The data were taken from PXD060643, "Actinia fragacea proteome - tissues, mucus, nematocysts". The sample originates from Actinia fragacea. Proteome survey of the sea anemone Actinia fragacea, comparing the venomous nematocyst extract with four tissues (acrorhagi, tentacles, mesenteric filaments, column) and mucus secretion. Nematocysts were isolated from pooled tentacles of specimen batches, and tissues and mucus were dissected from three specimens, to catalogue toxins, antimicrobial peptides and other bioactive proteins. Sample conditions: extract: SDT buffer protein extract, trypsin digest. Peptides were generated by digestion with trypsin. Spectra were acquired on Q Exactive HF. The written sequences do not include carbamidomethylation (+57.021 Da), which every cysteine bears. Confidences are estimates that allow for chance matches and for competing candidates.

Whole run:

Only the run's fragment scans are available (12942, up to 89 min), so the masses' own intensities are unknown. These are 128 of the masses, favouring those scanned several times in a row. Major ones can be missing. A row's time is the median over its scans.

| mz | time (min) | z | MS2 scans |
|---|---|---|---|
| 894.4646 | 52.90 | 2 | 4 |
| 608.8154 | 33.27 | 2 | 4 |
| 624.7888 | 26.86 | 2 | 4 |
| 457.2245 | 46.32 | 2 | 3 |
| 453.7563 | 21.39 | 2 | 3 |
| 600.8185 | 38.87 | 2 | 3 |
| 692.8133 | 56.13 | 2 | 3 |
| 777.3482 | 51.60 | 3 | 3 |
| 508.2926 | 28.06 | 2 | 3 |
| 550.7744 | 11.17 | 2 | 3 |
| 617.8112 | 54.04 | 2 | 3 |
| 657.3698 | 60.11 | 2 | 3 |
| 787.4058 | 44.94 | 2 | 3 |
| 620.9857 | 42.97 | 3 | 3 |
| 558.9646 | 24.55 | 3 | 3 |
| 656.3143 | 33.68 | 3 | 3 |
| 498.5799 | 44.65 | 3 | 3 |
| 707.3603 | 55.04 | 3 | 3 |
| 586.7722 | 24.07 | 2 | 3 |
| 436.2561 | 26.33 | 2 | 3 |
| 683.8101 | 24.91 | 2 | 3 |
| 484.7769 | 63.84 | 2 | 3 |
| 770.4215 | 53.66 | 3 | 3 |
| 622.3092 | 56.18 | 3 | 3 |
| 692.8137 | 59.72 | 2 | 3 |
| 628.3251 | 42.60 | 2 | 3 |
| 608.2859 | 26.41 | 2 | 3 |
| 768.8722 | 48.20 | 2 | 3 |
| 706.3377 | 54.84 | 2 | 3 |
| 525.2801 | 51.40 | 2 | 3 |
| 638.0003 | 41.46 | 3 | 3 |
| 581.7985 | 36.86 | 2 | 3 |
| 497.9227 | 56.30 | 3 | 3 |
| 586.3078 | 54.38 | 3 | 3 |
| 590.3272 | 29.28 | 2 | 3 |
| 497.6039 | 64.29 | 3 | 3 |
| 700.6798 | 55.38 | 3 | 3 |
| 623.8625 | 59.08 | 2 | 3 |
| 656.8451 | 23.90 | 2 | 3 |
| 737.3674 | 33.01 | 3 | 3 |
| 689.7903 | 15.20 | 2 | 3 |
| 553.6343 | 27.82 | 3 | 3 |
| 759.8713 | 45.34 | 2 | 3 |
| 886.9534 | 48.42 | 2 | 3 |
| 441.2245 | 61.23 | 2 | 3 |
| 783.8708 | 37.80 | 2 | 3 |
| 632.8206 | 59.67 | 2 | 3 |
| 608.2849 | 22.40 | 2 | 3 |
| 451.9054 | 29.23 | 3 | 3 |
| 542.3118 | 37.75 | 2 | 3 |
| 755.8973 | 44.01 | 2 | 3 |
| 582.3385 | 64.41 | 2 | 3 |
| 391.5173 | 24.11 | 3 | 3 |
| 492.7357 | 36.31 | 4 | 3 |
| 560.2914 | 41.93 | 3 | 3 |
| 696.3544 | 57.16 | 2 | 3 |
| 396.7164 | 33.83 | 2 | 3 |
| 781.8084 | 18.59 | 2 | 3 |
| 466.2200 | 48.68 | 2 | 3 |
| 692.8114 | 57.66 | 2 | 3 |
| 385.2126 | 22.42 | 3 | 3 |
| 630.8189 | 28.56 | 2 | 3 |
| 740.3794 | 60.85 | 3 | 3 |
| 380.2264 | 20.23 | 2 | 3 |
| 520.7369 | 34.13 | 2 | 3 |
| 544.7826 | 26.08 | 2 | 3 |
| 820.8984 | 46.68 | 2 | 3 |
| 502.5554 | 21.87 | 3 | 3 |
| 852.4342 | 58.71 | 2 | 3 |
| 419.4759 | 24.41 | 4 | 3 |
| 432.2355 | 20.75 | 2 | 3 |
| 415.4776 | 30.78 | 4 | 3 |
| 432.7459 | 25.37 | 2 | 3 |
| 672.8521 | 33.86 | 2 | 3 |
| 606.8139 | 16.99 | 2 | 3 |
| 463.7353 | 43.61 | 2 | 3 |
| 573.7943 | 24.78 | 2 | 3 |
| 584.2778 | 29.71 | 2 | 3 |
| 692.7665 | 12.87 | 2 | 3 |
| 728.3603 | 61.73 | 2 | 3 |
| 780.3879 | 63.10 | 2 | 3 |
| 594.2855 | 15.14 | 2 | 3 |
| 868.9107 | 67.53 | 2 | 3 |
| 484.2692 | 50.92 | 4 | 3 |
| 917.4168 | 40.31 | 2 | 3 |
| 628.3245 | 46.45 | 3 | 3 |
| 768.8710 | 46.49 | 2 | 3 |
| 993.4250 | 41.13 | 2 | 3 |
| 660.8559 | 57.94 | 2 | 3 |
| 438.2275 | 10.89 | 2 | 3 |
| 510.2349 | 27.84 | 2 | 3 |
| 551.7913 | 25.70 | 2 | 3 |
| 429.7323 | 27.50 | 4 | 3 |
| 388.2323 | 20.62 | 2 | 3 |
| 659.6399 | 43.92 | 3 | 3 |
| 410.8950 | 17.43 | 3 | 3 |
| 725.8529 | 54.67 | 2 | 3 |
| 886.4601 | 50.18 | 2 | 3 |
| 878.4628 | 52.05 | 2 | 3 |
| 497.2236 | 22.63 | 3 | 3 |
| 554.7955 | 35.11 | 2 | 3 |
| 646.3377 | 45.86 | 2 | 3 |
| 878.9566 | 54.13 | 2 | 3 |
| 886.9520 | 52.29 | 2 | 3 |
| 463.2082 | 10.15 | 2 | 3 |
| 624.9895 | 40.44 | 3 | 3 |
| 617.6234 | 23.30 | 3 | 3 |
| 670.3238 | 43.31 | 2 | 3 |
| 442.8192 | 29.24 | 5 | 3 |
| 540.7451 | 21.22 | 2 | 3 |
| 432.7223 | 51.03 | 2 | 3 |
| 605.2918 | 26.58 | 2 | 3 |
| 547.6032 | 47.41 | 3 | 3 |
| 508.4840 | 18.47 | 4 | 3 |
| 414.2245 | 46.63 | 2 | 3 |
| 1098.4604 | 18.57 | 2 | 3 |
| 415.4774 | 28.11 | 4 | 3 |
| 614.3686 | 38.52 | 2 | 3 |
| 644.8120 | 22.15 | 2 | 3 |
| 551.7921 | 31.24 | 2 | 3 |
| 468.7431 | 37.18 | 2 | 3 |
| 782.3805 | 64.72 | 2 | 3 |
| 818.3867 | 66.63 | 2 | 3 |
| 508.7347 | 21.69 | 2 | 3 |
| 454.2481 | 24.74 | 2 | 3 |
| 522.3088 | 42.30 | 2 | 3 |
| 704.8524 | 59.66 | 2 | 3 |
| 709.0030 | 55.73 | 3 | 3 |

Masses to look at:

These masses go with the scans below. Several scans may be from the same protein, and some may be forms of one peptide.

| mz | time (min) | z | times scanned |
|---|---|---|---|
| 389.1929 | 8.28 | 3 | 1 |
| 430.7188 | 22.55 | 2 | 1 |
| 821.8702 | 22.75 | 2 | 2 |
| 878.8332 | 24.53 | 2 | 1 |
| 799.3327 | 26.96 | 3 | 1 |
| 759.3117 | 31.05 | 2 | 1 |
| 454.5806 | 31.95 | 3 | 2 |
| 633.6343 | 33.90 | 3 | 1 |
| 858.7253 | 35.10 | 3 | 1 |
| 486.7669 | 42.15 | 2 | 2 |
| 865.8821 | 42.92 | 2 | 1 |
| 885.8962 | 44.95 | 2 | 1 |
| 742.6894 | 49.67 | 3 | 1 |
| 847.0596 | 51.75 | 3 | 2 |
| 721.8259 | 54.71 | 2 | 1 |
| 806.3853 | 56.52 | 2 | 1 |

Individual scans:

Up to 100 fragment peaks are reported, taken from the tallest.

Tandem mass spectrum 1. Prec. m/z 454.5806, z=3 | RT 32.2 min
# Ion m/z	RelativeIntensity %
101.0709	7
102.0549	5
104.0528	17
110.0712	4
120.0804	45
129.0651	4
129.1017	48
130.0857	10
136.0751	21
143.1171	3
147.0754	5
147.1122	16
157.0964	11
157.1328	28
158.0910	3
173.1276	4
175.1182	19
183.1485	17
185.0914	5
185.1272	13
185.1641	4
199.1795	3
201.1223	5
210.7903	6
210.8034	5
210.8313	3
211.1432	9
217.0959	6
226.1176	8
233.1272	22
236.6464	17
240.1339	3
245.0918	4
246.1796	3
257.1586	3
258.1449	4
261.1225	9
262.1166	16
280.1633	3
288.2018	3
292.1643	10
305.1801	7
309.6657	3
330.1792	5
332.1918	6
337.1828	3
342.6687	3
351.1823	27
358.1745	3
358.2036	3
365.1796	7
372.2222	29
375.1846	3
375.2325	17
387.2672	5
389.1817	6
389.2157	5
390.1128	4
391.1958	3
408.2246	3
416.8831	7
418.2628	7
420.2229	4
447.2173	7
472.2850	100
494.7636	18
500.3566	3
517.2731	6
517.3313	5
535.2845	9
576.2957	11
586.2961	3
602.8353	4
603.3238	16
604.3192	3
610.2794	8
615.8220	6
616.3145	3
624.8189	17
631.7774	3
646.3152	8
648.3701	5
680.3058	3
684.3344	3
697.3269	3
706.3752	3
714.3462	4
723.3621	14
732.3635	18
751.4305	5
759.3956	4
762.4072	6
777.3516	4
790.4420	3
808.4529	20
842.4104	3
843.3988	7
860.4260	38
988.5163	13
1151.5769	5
Matches: {"LPYKQEMPSIR": 0.99}
Marked peaks:
- 101.07: Q immonium
- 102.05: E immonium
- 104.05: M immonium
- 136.08: Y immonium
- 157.10: int PS-CO
- 158.09: y1-NH3
- 173.13: int SI-CO
- 175.12: y1
- 183.15: a2
- 185.09: int PS
- 201.12: int SI
- 211.14: b2
- 233.13: int PY-CO
- 236.65: y4^2
- 257.16: int KQ
- 261.12: int PY
- 288.20: y2
- 292.16: int YK
- 330.18: y8^3
- 358.17: y6-NH3^2
- 358.20: y3-NH3
- 375.23: y3
- 389.22: int PYK
- 416.88: y10^3
- 420.22: int YKQ
- 472.29: y4
- 494.76: y8^2
- 517.27: int PYKQ
- 576.30: y9^2
- 586.30: y5-NH3
- 603.32: y5
- 615.82: y10-H2O^2
- 616.31: y10-NH3^2
- 624.82: y10^2
- 646.32: int PYKQE
- 732.36: y6
- 759.40: b6
- 777.35: int PYKQEM
- 842.41: y7-H2O
- 843.40: y7-NH3
- 860.43: y7
- 988.52: y8
- 1151.58: y9

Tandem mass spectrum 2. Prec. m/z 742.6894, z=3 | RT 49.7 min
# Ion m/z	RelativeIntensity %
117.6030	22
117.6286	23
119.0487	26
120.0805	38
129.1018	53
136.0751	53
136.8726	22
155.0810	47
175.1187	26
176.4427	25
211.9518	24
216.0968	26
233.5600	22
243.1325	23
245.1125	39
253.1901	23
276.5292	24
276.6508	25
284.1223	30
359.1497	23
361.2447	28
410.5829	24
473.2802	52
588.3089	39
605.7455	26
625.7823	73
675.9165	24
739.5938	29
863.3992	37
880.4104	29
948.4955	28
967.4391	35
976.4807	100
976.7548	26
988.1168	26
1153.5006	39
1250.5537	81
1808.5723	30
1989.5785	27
Matches: {"KPQTCFTLPGESYEDALNR": 0.90}
Marked peaks:
- 120.08: F immonium
- 136.08: Y immonium
- 155.08: int PG
- 175.12: y1
- 284.12: int PGE
- 473.28: y4
- 588.31: y5
- 625.78: y11^2
- 863.40: b7
- 880.41: y7
- 948.50: a8
- 967.44: y8
- 976.48: b8
- 1153.50: y10
- 1250.55: y11

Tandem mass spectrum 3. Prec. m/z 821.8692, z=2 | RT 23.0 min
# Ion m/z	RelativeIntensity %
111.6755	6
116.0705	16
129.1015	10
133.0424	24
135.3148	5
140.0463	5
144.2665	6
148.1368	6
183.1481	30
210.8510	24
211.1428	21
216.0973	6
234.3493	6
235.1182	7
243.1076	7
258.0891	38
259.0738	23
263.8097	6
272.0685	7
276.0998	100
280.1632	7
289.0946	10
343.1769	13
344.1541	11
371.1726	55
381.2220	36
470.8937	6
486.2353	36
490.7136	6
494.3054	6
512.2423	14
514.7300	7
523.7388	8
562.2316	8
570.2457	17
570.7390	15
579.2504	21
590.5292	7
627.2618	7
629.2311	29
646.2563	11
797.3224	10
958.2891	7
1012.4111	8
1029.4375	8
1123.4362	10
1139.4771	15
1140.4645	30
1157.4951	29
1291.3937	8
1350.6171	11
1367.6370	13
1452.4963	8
Matches: {"QCNKDPATNQPICP": 0.90}
Marked peaks:
- 116.07: y1
- 133.04: C(cam) immonium
- 183.15: int PI-CO
- 211.14: int PI
- 216.10: int TN
- 243.11: int NQ
- 258.09: y2-H2O
- 272.07: b2-NH3
- 276.10: y2
- 289.09: b2
- 344.15: int TNQ
- 371.17: y3-H2O
- 486.24: y4
- 512.24: int PATNQ
- 570.25: b10-H2O^2
- 570.74: b10-NH3^2
- 579.25: b10^2
- 629.23: b5-NH3
- 646.26: b5
- 797.32: b7-NH3
- 1012.41: b9-NH3
- 1029.44: b9
- 1139.48: b10-H2O
- 1140.46: b10-NH3
- 1157.50: b10
- 1367.64: b12

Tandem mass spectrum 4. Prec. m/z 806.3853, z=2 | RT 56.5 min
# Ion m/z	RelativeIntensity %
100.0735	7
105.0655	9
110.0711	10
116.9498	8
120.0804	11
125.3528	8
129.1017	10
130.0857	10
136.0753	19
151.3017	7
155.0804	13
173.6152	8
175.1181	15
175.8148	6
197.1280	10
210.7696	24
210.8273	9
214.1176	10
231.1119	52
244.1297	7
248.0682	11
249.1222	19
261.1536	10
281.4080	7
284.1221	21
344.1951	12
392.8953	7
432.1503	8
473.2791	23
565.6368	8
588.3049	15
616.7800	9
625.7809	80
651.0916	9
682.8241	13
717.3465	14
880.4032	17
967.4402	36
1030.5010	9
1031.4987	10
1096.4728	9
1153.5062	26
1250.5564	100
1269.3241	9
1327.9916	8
Against scan 2, this peptide measures about 614.29 Da lighter. The peaks in common include scan 2's y1, y4, y5, y7, y8, y10, y11 and y11^2.
Matches: {"FTLPGESYEDALNR": 0.99}
Marked peaks:
- 120.08: F immonium
- 136.08: Y immonium
- 155.08: int PG
- 175.12: y1
- 231.11: b2-H2O
- 249.12: b2
- 284.12: int PGE
- 344.20: b3-H2O
- 473.28: y4
- 588.30: y5
- 616.78: y11-H2O^2
- 625.78: y11^2
- 717.35: y6
- 880.40: y7
- 967.44: y8
- 1096.47: y9
- 1153.51: y10
- 1250.56: y11

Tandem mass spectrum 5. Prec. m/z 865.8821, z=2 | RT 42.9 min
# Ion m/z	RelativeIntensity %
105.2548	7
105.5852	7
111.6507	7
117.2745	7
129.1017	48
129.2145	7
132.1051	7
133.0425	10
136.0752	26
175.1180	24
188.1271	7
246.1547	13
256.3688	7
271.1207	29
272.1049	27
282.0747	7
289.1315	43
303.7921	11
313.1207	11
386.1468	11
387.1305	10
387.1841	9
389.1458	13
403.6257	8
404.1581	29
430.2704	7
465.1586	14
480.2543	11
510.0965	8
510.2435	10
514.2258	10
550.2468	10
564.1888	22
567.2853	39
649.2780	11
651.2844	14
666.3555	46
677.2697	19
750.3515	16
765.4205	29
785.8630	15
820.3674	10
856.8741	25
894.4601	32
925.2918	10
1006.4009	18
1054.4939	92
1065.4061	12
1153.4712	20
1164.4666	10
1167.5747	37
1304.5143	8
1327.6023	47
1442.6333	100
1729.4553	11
Matches: {"CKDCLCEVVSAYAR": 0.90}
Marked peaks:
- 133.04: a1
- 136.08: Y immonium
- 175.12: y1
- 246.15: y2
- 271.12: b2-H2O
- 272.10: b2-NH3
- 289.13: b2
- 386.15: b3-H2O
- 387.13: b3-NH3
- 389.15: int DCL
- 404.16: b3
- 480.25: y4
- 564.19: b4
- 567.29: y5
- 649.28: a5
- 666.36: y6
- 677.27: b5
- 765.42: y7
- 785.86: y13^2
- 856.87: prec-H2O^2
- 894.46: y8
- 1054.49: y9
- 1065.41: b8
- 1167.57: y10
- 1327.60: y11
- 1442.63: y12

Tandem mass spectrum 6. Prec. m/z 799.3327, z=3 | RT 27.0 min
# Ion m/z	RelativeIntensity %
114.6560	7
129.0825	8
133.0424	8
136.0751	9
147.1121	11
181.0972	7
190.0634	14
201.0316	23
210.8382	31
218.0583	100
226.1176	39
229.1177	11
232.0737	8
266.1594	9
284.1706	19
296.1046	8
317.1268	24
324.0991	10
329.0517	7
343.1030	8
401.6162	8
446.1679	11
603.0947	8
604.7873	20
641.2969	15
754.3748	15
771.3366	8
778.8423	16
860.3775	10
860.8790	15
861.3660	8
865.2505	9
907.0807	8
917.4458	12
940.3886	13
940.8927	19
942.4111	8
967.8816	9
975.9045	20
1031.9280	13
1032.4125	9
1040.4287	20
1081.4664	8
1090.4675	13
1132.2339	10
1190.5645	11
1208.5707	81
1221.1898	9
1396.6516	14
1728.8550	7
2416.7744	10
Matches: {"GCVEACYCSTPGHYLNNEHK": 0.99}
Marked peaks:
- 133.04: C(cam) immonium
- 136.08: Y immonium
- 147.11: y1
- 190.06: a2
- 218.06: b2
- 229.12: int VE
- 232.07: int AC
- 266.16: y2-H2O
- 284.17: y2
- 296.10: int CY-CO
- 317.13: b3
- 324.10: int CY
- 446.17: b4
- 604.79: y10^2
- 641.30: y5
- 754.37: y6
- 778.84: y13^2
- 860.38: y14^2
- 860.88: y14^2 isotope
- 917.45: y7
- 940.39: y15^2
- 940.89: y15^2 isotope
- 975.90: y16^2
- 1031.93: y17-NH3^2
- 1040.43: y17^2
- 1190.56: y10-H2O
- 1208.57: y10
- 1396.65: y12

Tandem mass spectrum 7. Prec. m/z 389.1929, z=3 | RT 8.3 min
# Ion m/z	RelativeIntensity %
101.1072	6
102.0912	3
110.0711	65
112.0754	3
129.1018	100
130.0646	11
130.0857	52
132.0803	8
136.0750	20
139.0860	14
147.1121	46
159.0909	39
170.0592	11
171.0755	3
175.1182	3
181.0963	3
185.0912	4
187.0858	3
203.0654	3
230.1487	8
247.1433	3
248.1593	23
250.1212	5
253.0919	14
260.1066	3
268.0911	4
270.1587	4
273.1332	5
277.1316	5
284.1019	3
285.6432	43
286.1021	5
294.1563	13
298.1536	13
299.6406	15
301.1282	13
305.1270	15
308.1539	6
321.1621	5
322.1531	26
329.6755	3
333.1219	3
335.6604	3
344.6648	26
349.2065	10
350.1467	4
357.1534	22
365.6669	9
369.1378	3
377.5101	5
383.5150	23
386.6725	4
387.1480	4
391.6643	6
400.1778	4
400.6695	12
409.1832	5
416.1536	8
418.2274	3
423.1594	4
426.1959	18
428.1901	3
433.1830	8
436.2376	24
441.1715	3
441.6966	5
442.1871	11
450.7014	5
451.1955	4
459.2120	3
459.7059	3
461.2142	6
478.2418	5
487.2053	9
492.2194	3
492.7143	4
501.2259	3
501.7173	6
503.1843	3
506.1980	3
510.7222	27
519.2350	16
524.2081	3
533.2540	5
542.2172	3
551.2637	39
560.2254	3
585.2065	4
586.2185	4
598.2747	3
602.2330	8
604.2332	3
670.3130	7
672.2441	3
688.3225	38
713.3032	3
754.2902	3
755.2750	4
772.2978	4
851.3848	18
Matches: {"KWYHDSTTK": 0.99}
Marked peaks:
- 101.11: a1
- 110.07: H immonium
- 129.10: y1-H2O
- 130.09: y1-NH3
- 136.08: Y immonium
- 147.11: y1
- 159.09: W immonium
- 203.07: int DS
- 230.15: y2-H2O
- 248.16: y2
- 253.09: int HD
- 273.13: int YH-CO
- 298.15: b2-NH3
- 299.64: b4-NH3^2
- 301.13: int YH
- 308.15: b4^2
- 322.15: int WY-CO
- 335.66: y6-H2O^2
- 344.66: y6^2
- 349.21: y3
- 350.15: int WY
- 357.15: b5-NH3^2
- 365.67: b5^2
- 383.52: prec-NH3^3
- 400.18: b6-H2O^2
- 400.67: b6-NH3^2
- 409.18: b6^2
- 416.15: int YHD
- 418.23: y4-H2O
- 426.20: y7^2
- 436.24: y4
- 441.17: int HDST
- 450.70: b7-H2O^2
- 451.20: b7-NH3^2
- 459.71: b7^2
- 461.21: b3-NH3
- 478.24: b3
- 487.21: int WYH
- 501.23: b8-H2O^2
- 501.72: b8-NH3^2
- 503.18: int YHDS
- 510.72: y8-NH3^2
- 519.24: y8^2
- 533.25: y5-H2O
- 551.26: y5
- 598.27: b4-NH3
- 602.23: int WYHD
- 670.31: y6-H2O
- 688.32: y6
- 713.30: b5-NH3
- 851.38: y7

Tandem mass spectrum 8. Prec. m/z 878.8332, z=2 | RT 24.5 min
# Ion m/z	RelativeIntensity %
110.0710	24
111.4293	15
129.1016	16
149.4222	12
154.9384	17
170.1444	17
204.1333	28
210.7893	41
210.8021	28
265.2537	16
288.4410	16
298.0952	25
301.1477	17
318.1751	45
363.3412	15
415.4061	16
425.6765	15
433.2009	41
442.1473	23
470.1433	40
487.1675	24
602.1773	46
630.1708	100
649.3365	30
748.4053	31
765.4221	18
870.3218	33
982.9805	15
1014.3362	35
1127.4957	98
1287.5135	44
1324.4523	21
Matches: {"DGCHCPTGEYFDNGK": 0.90}
Marked peaks:
- 110.07: H immonium
- 129.10: y1-H2O
- 204.13: y2
- 298.10: int CH
- 301.15: y3-NH3
- 318.18: y3
- 433.20: y4
- 442.15: a4
- 470.14: b4
- 602.18: a5
- 630.17: b5
- 870.32: prec-NH3^2
- 1014.34: b9
- 1127.50: y10
- 1287.51: y11
- 1324.45: b11

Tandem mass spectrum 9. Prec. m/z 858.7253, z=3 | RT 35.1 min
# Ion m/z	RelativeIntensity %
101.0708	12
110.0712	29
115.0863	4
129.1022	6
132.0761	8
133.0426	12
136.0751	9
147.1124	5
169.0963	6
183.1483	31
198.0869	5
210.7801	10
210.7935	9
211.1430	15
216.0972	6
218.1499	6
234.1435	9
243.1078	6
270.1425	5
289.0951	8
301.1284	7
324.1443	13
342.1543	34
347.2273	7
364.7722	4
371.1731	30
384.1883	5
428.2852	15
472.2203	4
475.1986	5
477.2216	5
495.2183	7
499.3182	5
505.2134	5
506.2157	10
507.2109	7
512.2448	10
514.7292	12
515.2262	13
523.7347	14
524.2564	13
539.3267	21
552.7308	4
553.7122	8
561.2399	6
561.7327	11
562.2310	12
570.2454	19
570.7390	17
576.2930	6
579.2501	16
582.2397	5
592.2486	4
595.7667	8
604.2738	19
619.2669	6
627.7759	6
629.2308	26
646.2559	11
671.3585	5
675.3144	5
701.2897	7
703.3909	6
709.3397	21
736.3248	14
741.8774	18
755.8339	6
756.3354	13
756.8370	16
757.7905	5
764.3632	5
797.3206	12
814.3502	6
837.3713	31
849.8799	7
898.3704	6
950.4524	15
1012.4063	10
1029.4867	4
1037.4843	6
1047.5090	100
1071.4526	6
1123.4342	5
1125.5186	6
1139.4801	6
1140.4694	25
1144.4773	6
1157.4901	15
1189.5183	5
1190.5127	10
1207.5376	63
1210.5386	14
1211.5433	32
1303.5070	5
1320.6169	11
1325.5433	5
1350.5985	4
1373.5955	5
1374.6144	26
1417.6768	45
Relative to scan 3, this peptide measures about 931.43 Da heavier. Recurring here: scan 3's b2, b5, b10 and b10^2. Moved by the same mass: that scan's y1 to 1047.51 (y9 here), y2 to 1207.54 (y10 here), y4 to 1417.68 (y12 here).
Matches: {"QCNKDPATNQPICPLTCNDLSK": 0.90}
Marked peaks:
- 101.07: a1
- 129.10: y1-H2O
- 133.04: C(cam) immonium
- 147.11: y1
- 169.10: int PA
- 183.15: int PI-CO
- 198.09: int TN-H2O
- 211.14: int PI
- 216.10: int TN
- 234.14: y2
- 243.11: int NQ
- 270.14: int PAT
- 289.10: b2
- 347.23: y3
- 371.17: int PIC
- 384.19: int PATN
- 472.22: int CPLT
- 506.22: b9-H2O^2
- 512.24: int PATNQ
- 515.23: b9^2
- 524.26: y9^2
- 570.25: b10-H2O^2
- 570.74: b10-NH3^2
- 576.29: y5
- 579.25: b10^2
- 595.77: y10-NH3^2
- 604.27: y10^2
- 619.27: b11-NH3^2
- 627.78: b11^2
- 629.23: b5-NH3
- 646.26: b5
- 675.31: b12-H2O^2
- 701.29: int PLTCND
- 709.34: y12^2
- 736.32: y6
- 764.36: y13-H2O^2
- 797.32: b7-NH3
- 814.35: b7
- 837.37: y7
- 898.37: b8-NH3
- 950.45: y8
- 1012.41: b9-NH3
- 1029.49: y9-H2O
- 1047.51: y9
- 1139.48: b10-H2O
- 1140.47: b10-NH3
- 1157.49: b10
- 1189.52: y10-H2O
- 1190.51: y10-NH3
- 1207.54: y10
- 1320.62: y11
- 1350.60: b12-NH3
- 1417.68: y12

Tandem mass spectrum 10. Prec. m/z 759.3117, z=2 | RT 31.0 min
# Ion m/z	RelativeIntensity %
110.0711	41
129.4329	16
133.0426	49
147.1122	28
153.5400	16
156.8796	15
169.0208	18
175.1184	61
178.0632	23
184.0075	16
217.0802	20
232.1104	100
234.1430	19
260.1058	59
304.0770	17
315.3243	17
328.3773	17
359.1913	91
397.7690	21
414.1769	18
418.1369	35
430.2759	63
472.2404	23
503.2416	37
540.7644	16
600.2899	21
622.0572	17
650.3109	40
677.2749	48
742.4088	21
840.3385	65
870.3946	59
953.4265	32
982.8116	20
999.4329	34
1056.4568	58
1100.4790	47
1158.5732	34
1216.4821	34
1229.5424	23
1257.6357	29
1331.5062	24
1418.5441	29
Matches: {"VSDCGEGYFGSPDK": 0.99}
Marked peaks:
- 133.04: C(cam) immonium
- 147.11: y1
- 359.19: y3
- 503.24: y5
- 650.31: y6
- 870.39: y8
- 999.43: y9
- 1056.46: y10
- 1216.48: y11
- 1331.51: y12
- 1418.54: y13

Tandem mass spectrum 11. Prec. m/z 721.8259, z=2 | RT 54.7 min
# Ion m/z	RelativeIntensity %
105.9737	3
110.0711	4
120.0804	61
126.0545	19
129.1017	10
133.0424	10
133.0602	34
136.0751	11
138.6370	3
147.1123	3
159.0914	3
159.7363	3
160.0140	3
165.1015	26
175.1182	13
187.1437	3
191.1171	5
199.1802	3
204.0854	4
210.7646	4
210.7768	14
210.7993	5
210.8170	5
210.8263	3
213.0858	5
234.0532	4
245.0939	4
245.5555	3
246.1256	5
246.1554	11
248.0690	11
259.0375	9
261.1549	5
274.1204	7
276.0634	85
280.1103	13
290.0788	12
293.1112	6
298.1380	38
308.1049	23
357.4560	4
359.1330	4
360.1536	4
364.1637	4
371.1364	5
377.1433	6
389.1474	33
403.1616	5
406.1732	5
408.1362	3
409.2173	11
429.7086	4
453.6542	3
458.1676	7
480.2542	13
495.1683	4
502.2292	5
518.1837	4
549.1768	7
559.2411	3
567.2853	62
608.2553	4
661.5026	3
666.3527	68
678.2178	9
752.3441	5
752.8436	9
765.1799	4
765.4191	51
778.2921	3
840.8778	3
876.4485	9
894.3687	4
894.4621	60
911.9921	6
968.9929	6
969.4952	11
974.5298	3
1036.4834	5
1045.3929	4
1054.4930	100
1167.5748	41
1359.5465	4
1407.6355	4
Compared with scan 5, the neutral mass is about 288.11 Da lighter. Shared peaks include scan 5's y2, y4, y5, y6, y7, y8, y9 and y10. Shifted by that mass: that scan's b5 to 389.15 (b3 here).
Matches: {"DCLCEVVSAYAR": 0.99}
Marked peaks:
- 133.04: C(cam) immonium
- 136.08: Y immonium
- 175.12: y1
- 246.13: int CL-CO
- 246.16: y2
- 248.07: a2
- 274.12: int CL
- 276.06: b2
- 290.08: int CE
- 371.14: b3-H2O
- 389.15: b3
- 403.16: int LCE
- 409.22: y3
- 480.25: y4
- 502.23: int LCEV
- 549.18: b4
- 567.29: y5
- 666.35: y6
- 678.22: b5
- 765.42: y7
- 876.45: y8-H2O
- 894.46: y8
- 1036.48: y9-H2O
- 1054.49: y9
- 1167.57: y10

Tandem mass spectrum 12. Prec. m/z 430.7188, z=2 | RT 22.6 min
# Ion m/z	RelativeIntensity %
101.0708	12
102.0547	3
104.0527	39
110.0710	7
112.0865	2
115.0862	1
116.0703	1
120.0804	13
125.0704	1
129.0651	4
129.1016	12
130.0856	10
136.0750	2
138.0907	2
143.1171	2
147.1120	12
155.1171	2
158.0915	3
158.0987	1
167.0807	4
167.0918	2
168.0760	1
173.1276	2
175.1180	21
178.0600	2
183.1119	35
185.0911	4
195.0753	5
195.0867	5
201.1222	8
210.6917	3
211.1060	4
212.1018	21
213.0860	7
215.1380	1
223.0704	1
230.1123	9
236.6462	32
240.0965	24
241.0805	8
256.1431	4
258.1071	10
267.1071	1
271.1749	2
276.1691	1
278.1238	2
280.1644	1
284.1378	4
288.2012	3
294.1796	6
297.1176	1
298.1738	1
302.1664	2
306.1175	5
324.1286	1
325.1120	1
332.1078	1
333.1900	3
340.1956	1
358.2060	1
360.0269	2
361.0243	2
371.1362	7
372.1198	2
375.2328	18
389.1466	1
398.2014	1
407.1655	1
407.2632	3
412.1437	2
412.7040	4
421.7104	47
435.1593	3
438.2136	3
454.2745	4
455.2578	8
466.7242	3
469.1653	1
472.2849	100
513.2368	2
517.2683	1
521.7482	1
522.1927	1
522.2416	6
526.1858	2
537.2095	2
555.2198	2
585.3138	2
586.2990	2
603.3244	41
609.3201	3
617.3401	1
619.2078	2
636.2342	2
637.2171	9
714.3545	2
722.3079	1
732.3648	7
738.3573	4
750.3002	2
Compared with scan 1, this peptide measures about 501.30 Da lighter. Recurring here: scan 1's y1, y2, y3, y4, y4^2, y5 and y6.
Matches: {"QEMPSIR": 0.99}
Marked peaks:
- 101.07: a1
- 102.05: E immonium
- 104.05: M immonium
- 112.09: R-NH3 immonium
- 158.09: y1-NH3
- 167.08: int PS-H2O
- 173.13: int SI-CO
- 175.12: y1
- 183.11: int SI-H2O
- 185.09: int PS
- 201.12: int SI
- 230.11: a2
- 236.65: y4^2
- 240.10: b2-H2O
- 241.08: b2-NH3
- 258.11: b2
- 271.17: y2-NH3
- 280.16: int PSI-H2O
- 288.20: y2
- 298.17: int PSI
- 302.17: y5^2
- 358.21: y3-NH3
- 371.14: b3-H2O
- 372.12: b3-NH3
- 375.23: y3
- 389.15: b3
- 421.71: prec-H2O^2
- 454.27: y4-H2O
- 455.26: y4-NH3
- 472.28: y4
- 555.22: b5-H2O
- 585.31: y5-H2O
- 586.30: y5-NH3
- 603.32: y5
- 714.35: y6-H2O
- 732.36: y6

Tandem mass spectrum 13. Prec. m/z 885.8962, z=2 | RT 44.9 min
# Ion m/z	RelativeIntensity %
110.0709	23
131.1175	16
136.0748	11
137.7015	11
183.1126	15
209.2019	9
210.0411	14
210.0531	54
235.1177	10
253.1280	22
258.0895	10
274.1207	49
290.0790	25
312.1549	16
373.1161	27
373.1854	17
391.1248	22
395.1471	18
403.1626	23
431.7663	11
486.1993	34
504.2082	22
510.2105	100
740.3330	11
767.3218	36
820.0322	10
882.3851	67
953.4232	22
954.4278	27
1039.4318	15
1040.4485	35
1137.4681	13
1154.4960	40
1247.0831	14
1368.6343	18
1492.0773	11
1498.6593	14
Matches: {"ICETINSAPFQPCHP": 0.90}
Marked peaks:
- 110.07: H immonium
- 235.12: y2-H2O
- 253.13: y2
- 258.09: int PC
- 274.12: b2
- 290.08: int CE
- 373.12: int CET-H2O
- 373.19: int PFQ
- 391.12: int CET
- 395.15: y3-H2O
- 403.16: b3
- 486.20: b4-H2O
- 504.21: b4
- 510.21: y4
- 740.33: y13-H2O^2
- 767.32: int PFQPCH
- 882.39: y7
- 953.42: y8
- 1040.45: y9
- 1137.47: y10-NH3
- 1154.50: y10
- 1368.63: y12

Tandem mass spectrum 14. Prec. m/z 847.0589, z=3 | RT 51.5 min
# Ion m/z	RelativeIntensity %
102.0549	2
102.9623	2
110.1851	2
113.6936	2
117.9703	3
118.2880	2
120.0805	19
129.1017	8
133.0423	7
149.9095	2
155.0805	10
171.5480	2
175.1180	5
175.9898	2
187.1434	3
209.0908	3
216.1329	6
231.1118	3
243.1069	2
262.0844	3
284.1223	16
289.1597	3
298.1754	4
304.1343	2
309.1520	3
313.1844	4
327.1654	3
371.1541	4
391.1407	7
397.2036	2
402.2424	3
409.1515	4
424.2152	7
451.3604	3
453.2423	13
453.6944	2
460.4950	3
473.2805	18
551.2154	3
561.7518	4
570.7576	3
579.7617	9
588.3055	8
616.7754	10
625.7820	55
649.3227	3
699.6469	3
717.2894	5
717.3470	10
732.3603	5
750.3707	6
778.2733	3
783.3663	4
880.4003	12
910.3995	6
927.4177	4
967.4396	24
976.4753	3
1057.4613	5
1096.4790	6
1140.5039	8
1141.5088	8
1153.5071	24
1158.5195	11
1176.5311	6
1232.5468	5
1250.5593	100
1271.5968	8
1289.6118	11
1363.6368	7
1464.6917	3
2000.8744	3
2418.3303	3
Relative to scan 2, the neutral mass is about 313.11 Da heavier. Recurring here: that scan's y1, y4, y5, y7, y8, y10, y11 and y11^2. Shifted by that mass: scan 2's b7 to 1176.53 (b10 here), b8 to 1289.61 (b11 here).
Matches: {"EPSKPQTCFTLPGESYEDALNR": 0.90}
Marked peaks:
- 102.05: a1
- 120.08: F immonium
- 133.04: C(cam) immonium
- 155.08: int PG
- 175.12: y1
- 209.09: b2-H2O
- 216.13: int SK
- 262.08: int TC
- 284.12: int PGE
- 289.16: y2
- 309.15: int PQT-H2O
- 313.18: int PSK
- 327.17: int PQT
- 371.15: int PGES
- 391.14: int TCF-H2O
- 397.20: int LPGE
- 402.24: y3
- 409.15: int TCF
- 424.22: b4-H2O
- 473.28: y4
- 579.76: b10-H2O^2
- 588.31: y5
- 616.78: y11-H2O^2
- 625.78: y11^2
- 649.32: b6-H2O
- 717.35: y6
- 750.37: b7-H2O
- 880.40: y7
- 910.40: b8-H2O
- 967.44: y8
- 1057.46: b9-H2O
- 1096.48: y9
- 1153.51: y10
- 1158.52: b10-H2O
- 1176.53: b10
- 1232.55: y11-H2O
- 1250.56: y11
- 1271.60: b11-H2O
- 1289.61: b11
- 1363.64: y12
- 1464.69: y13
- 2000.87: y17

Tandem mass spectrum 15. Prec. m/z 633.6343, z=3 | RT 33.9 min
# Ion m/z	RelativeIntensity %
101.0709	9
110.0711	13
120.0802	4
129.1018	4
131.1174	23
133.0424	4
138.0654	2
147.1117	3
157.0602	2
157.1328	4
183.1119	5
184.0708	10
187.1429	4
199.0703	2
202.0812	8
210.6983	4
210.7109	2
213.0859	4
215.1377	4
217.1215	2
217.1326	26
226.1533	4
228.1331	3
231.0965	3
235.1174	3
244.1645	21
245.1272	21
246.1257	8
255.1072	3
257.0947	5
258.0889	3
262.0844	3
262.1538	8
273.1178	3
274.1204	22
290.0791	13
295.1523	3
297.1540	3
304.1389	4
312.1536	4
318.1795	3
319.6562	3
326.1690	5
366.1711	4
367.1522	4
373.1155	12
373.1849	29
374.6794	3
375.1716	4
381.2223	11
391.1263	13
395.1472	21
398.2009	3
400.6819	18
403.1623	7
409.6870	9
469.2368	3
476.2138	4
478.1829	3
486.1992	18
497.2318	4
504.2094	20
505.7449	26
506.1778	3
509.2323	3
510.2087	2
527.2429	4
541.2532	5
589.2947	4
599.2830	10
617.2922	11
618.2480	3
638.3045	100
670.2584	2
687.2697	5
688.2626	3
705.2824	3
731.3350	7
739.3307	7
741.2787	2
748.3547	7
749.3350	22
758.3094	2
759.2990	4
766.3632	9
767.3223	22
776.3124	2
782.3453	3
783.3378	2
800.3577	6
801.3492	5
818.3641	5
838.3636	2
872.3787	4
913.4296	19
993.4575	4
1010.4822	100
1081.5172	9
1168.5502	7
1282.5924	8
Against scan 13, this peptide measures about 128.10 Da heavier. The peaks in common include that scan's b2, b3 and b4. Moved by the same mass: that scan's y2 to 381.22 (y3 here), y4 to 638.30 (y5 here), y7 to 1010.48 (y8 here), y8 to 1081.52 (y9 here), y9 to 1168.55 (y10 here).
Matches: {"ICETINSAPFQPCHPK": 0.99}
Marked peaks:
- 101.07: Q immonium
- 110.07: H immonium
- 120.08: F immonium
- 129.10: y1-H2O
- 133.04: C(cam) immonium
- 147.11: y1
- 184.07: int NS-H2O
- 187.14: int TI-CO
- 202.08: int NS
- 213.09: int ET-H2O
- 215.14: int TI
- 217.13: int PF-CO
- 226.15: y2-H2O
- 228.13: int IN
- 231.10: int ET
- 235.12: int HP
- 244.16: y2
- 245.13: int PF
- 246.13: a2
- 255.11: int NSA-H2O
- 258.09: int PC
- 262.08: int CE-CO
- 273.12: int NSA
- 274.12: b2
- 290.08: int CE
- 319.66: y5^2
- 373.12: int CET-H2O
- 373.18: int PFQ
- 375.17: a3
- 381.22: y3
- 391.13: int CET
- 395.15: int PCH
- 403.16: b3
- 476.21: a4
- 486.20: b4-H2O
- 497.23: y8-NH3^2
- 504.21: b4
- 505.74: y8^2
- 541.25: y4
- 589.29: a5
- 599.28: b5-H2O
- 617.29: b5
- 638.30: y5
- 731.34: b6
- 749.34: y6-NH3
- 766.36: y6
- 767.32: int PFQPCH
- 800.36: b7-H2O
- 818.36: b7
- 872.38: b8-NH3
- 913.43: y7
- 993.46: y8-NH3
- 1010.48: y8
- 1081.52: y9
- 1168.55: y10
- 1282.59: y11

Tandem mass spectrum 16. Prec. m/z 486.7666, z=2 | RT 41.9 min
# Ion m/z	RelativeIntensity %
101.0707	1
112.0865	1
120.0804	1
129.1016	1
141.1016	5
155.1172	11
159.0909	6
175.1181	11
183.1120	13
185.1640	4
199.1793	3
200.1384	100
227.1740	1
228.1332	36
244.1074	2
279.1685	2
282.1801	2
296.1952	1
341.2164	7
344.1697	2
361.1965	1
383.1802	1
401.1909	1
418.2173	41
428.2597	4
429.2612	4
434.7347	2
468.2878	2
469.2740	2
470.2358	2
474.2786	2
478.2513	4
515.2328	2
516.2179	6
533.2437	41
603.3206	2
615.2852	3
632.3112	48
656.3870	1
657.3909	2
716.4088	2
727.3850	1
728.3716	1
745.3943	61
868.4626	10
Matches: {"NIIVN(+0.98)GWR": 0.99}
Marked peaks:
- 112.09: R-NH3 immonium
- 159.09: W immonium
- 175.12: y1
- 199.18: int II-CO
- 200.14: a2
- 227.17: int II
- 228.13: b2
- 244.11: int GW
- 341.22: b3
- 344.17: y2-NH3
- 361.20: y2
- 401.19: y3-NH3
- 418.22: y3
- 478.25: prec-NH3^2
- 515.23: y4-H2O
- 516.22: y4-NH3
- 533.24: y4
- 615.29: y5-NH3
- 632.31: y5
- 728.37: y6-NH3
- 745.39: y6

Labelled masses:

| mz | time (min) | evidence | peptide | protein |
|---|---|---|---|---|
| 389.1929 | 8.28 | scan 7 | KWYHDSTTK | Mucin-5AC-like (A0A6P8HLS4) |
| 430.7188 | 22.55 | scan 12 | QEMPSIR | Mucin-5AC-like (A0A6P8HLS4) |
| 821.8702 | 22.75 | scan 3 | QCNKDPATNQPICP | Mucin-5AC-like (A0A6P8HLS4) |
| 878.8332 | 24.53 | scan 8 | DGCHCPTGEYFDNGK | Mucin-5AC-like (A0A6P8HLS4) |
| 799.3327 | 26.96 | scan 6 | GCVEACYCSTPGHYLNNEHK | Mucin-5AC-like (A0A6P8HLS4) |
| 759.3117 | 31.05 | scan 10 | VSDCGEGYFGSPDK | Deleted in malignant brain tumors 1 protein-like (A0A6P8IDD0) |
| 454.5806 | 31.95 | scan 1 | LPYKQEMPSIR | Mucin-5AC-like (A0A6P8HLS4) |
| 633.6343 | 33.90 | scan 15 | ICETINSAPFQPCHPK | Mucin-5AC-like (A0A6P8HLS4) |
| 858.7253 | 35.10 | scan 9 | QCNKDPATNQPICPLTCNDLSK | Mucin-5AC-like (A0A6P8HLS4) |
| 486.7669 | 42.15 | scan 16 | NIIVN(+0.98)GWR | Mucin-5AC-like (A0A6P8HLS4) |
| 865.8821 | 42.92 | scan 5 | CKDCLCEVVSAYAR | Mucin-5AC-like (A0A6P8HLS4) |
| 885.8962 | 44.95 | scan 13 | ICETINSAPFQPCHP | Mucin-5AC-like (A0A6P8HLS4) |
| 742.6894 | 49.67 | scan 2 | KPQTCFTLPGESYEDALNR | Mucin-5AC-like (A0A6P8HLS4) |
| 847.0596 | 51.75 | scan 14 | EPSKPQTCFTLPGESYEDALNR | Mucin-5AC-like (A0A6P8HLS4) |
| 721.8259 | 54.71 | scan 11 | DCLCEVVSAYAR | Mucin-5AC-like (A0A6P8HLS4) |
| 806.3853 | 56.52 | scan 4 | FTLPGESYEDALNR | Mucin-5AC-like (A0A6P8HLS4) |

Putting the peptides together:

- Scans 1, 2, 3, 4, 5, 6, 7, 8, 9, 11, 12, 13, 14, 15 and 16: 15 peptides of Mucin-5AC-like (LOC116293413, A0A6P8HLS4, Actinia tenebrosa). These scans cover residues 484-492, 630-640, 727-748, 752-767, 857-871, 1160-1173, 1179-1186, 1206-1227 and 1236-1255 of its 1848 residues.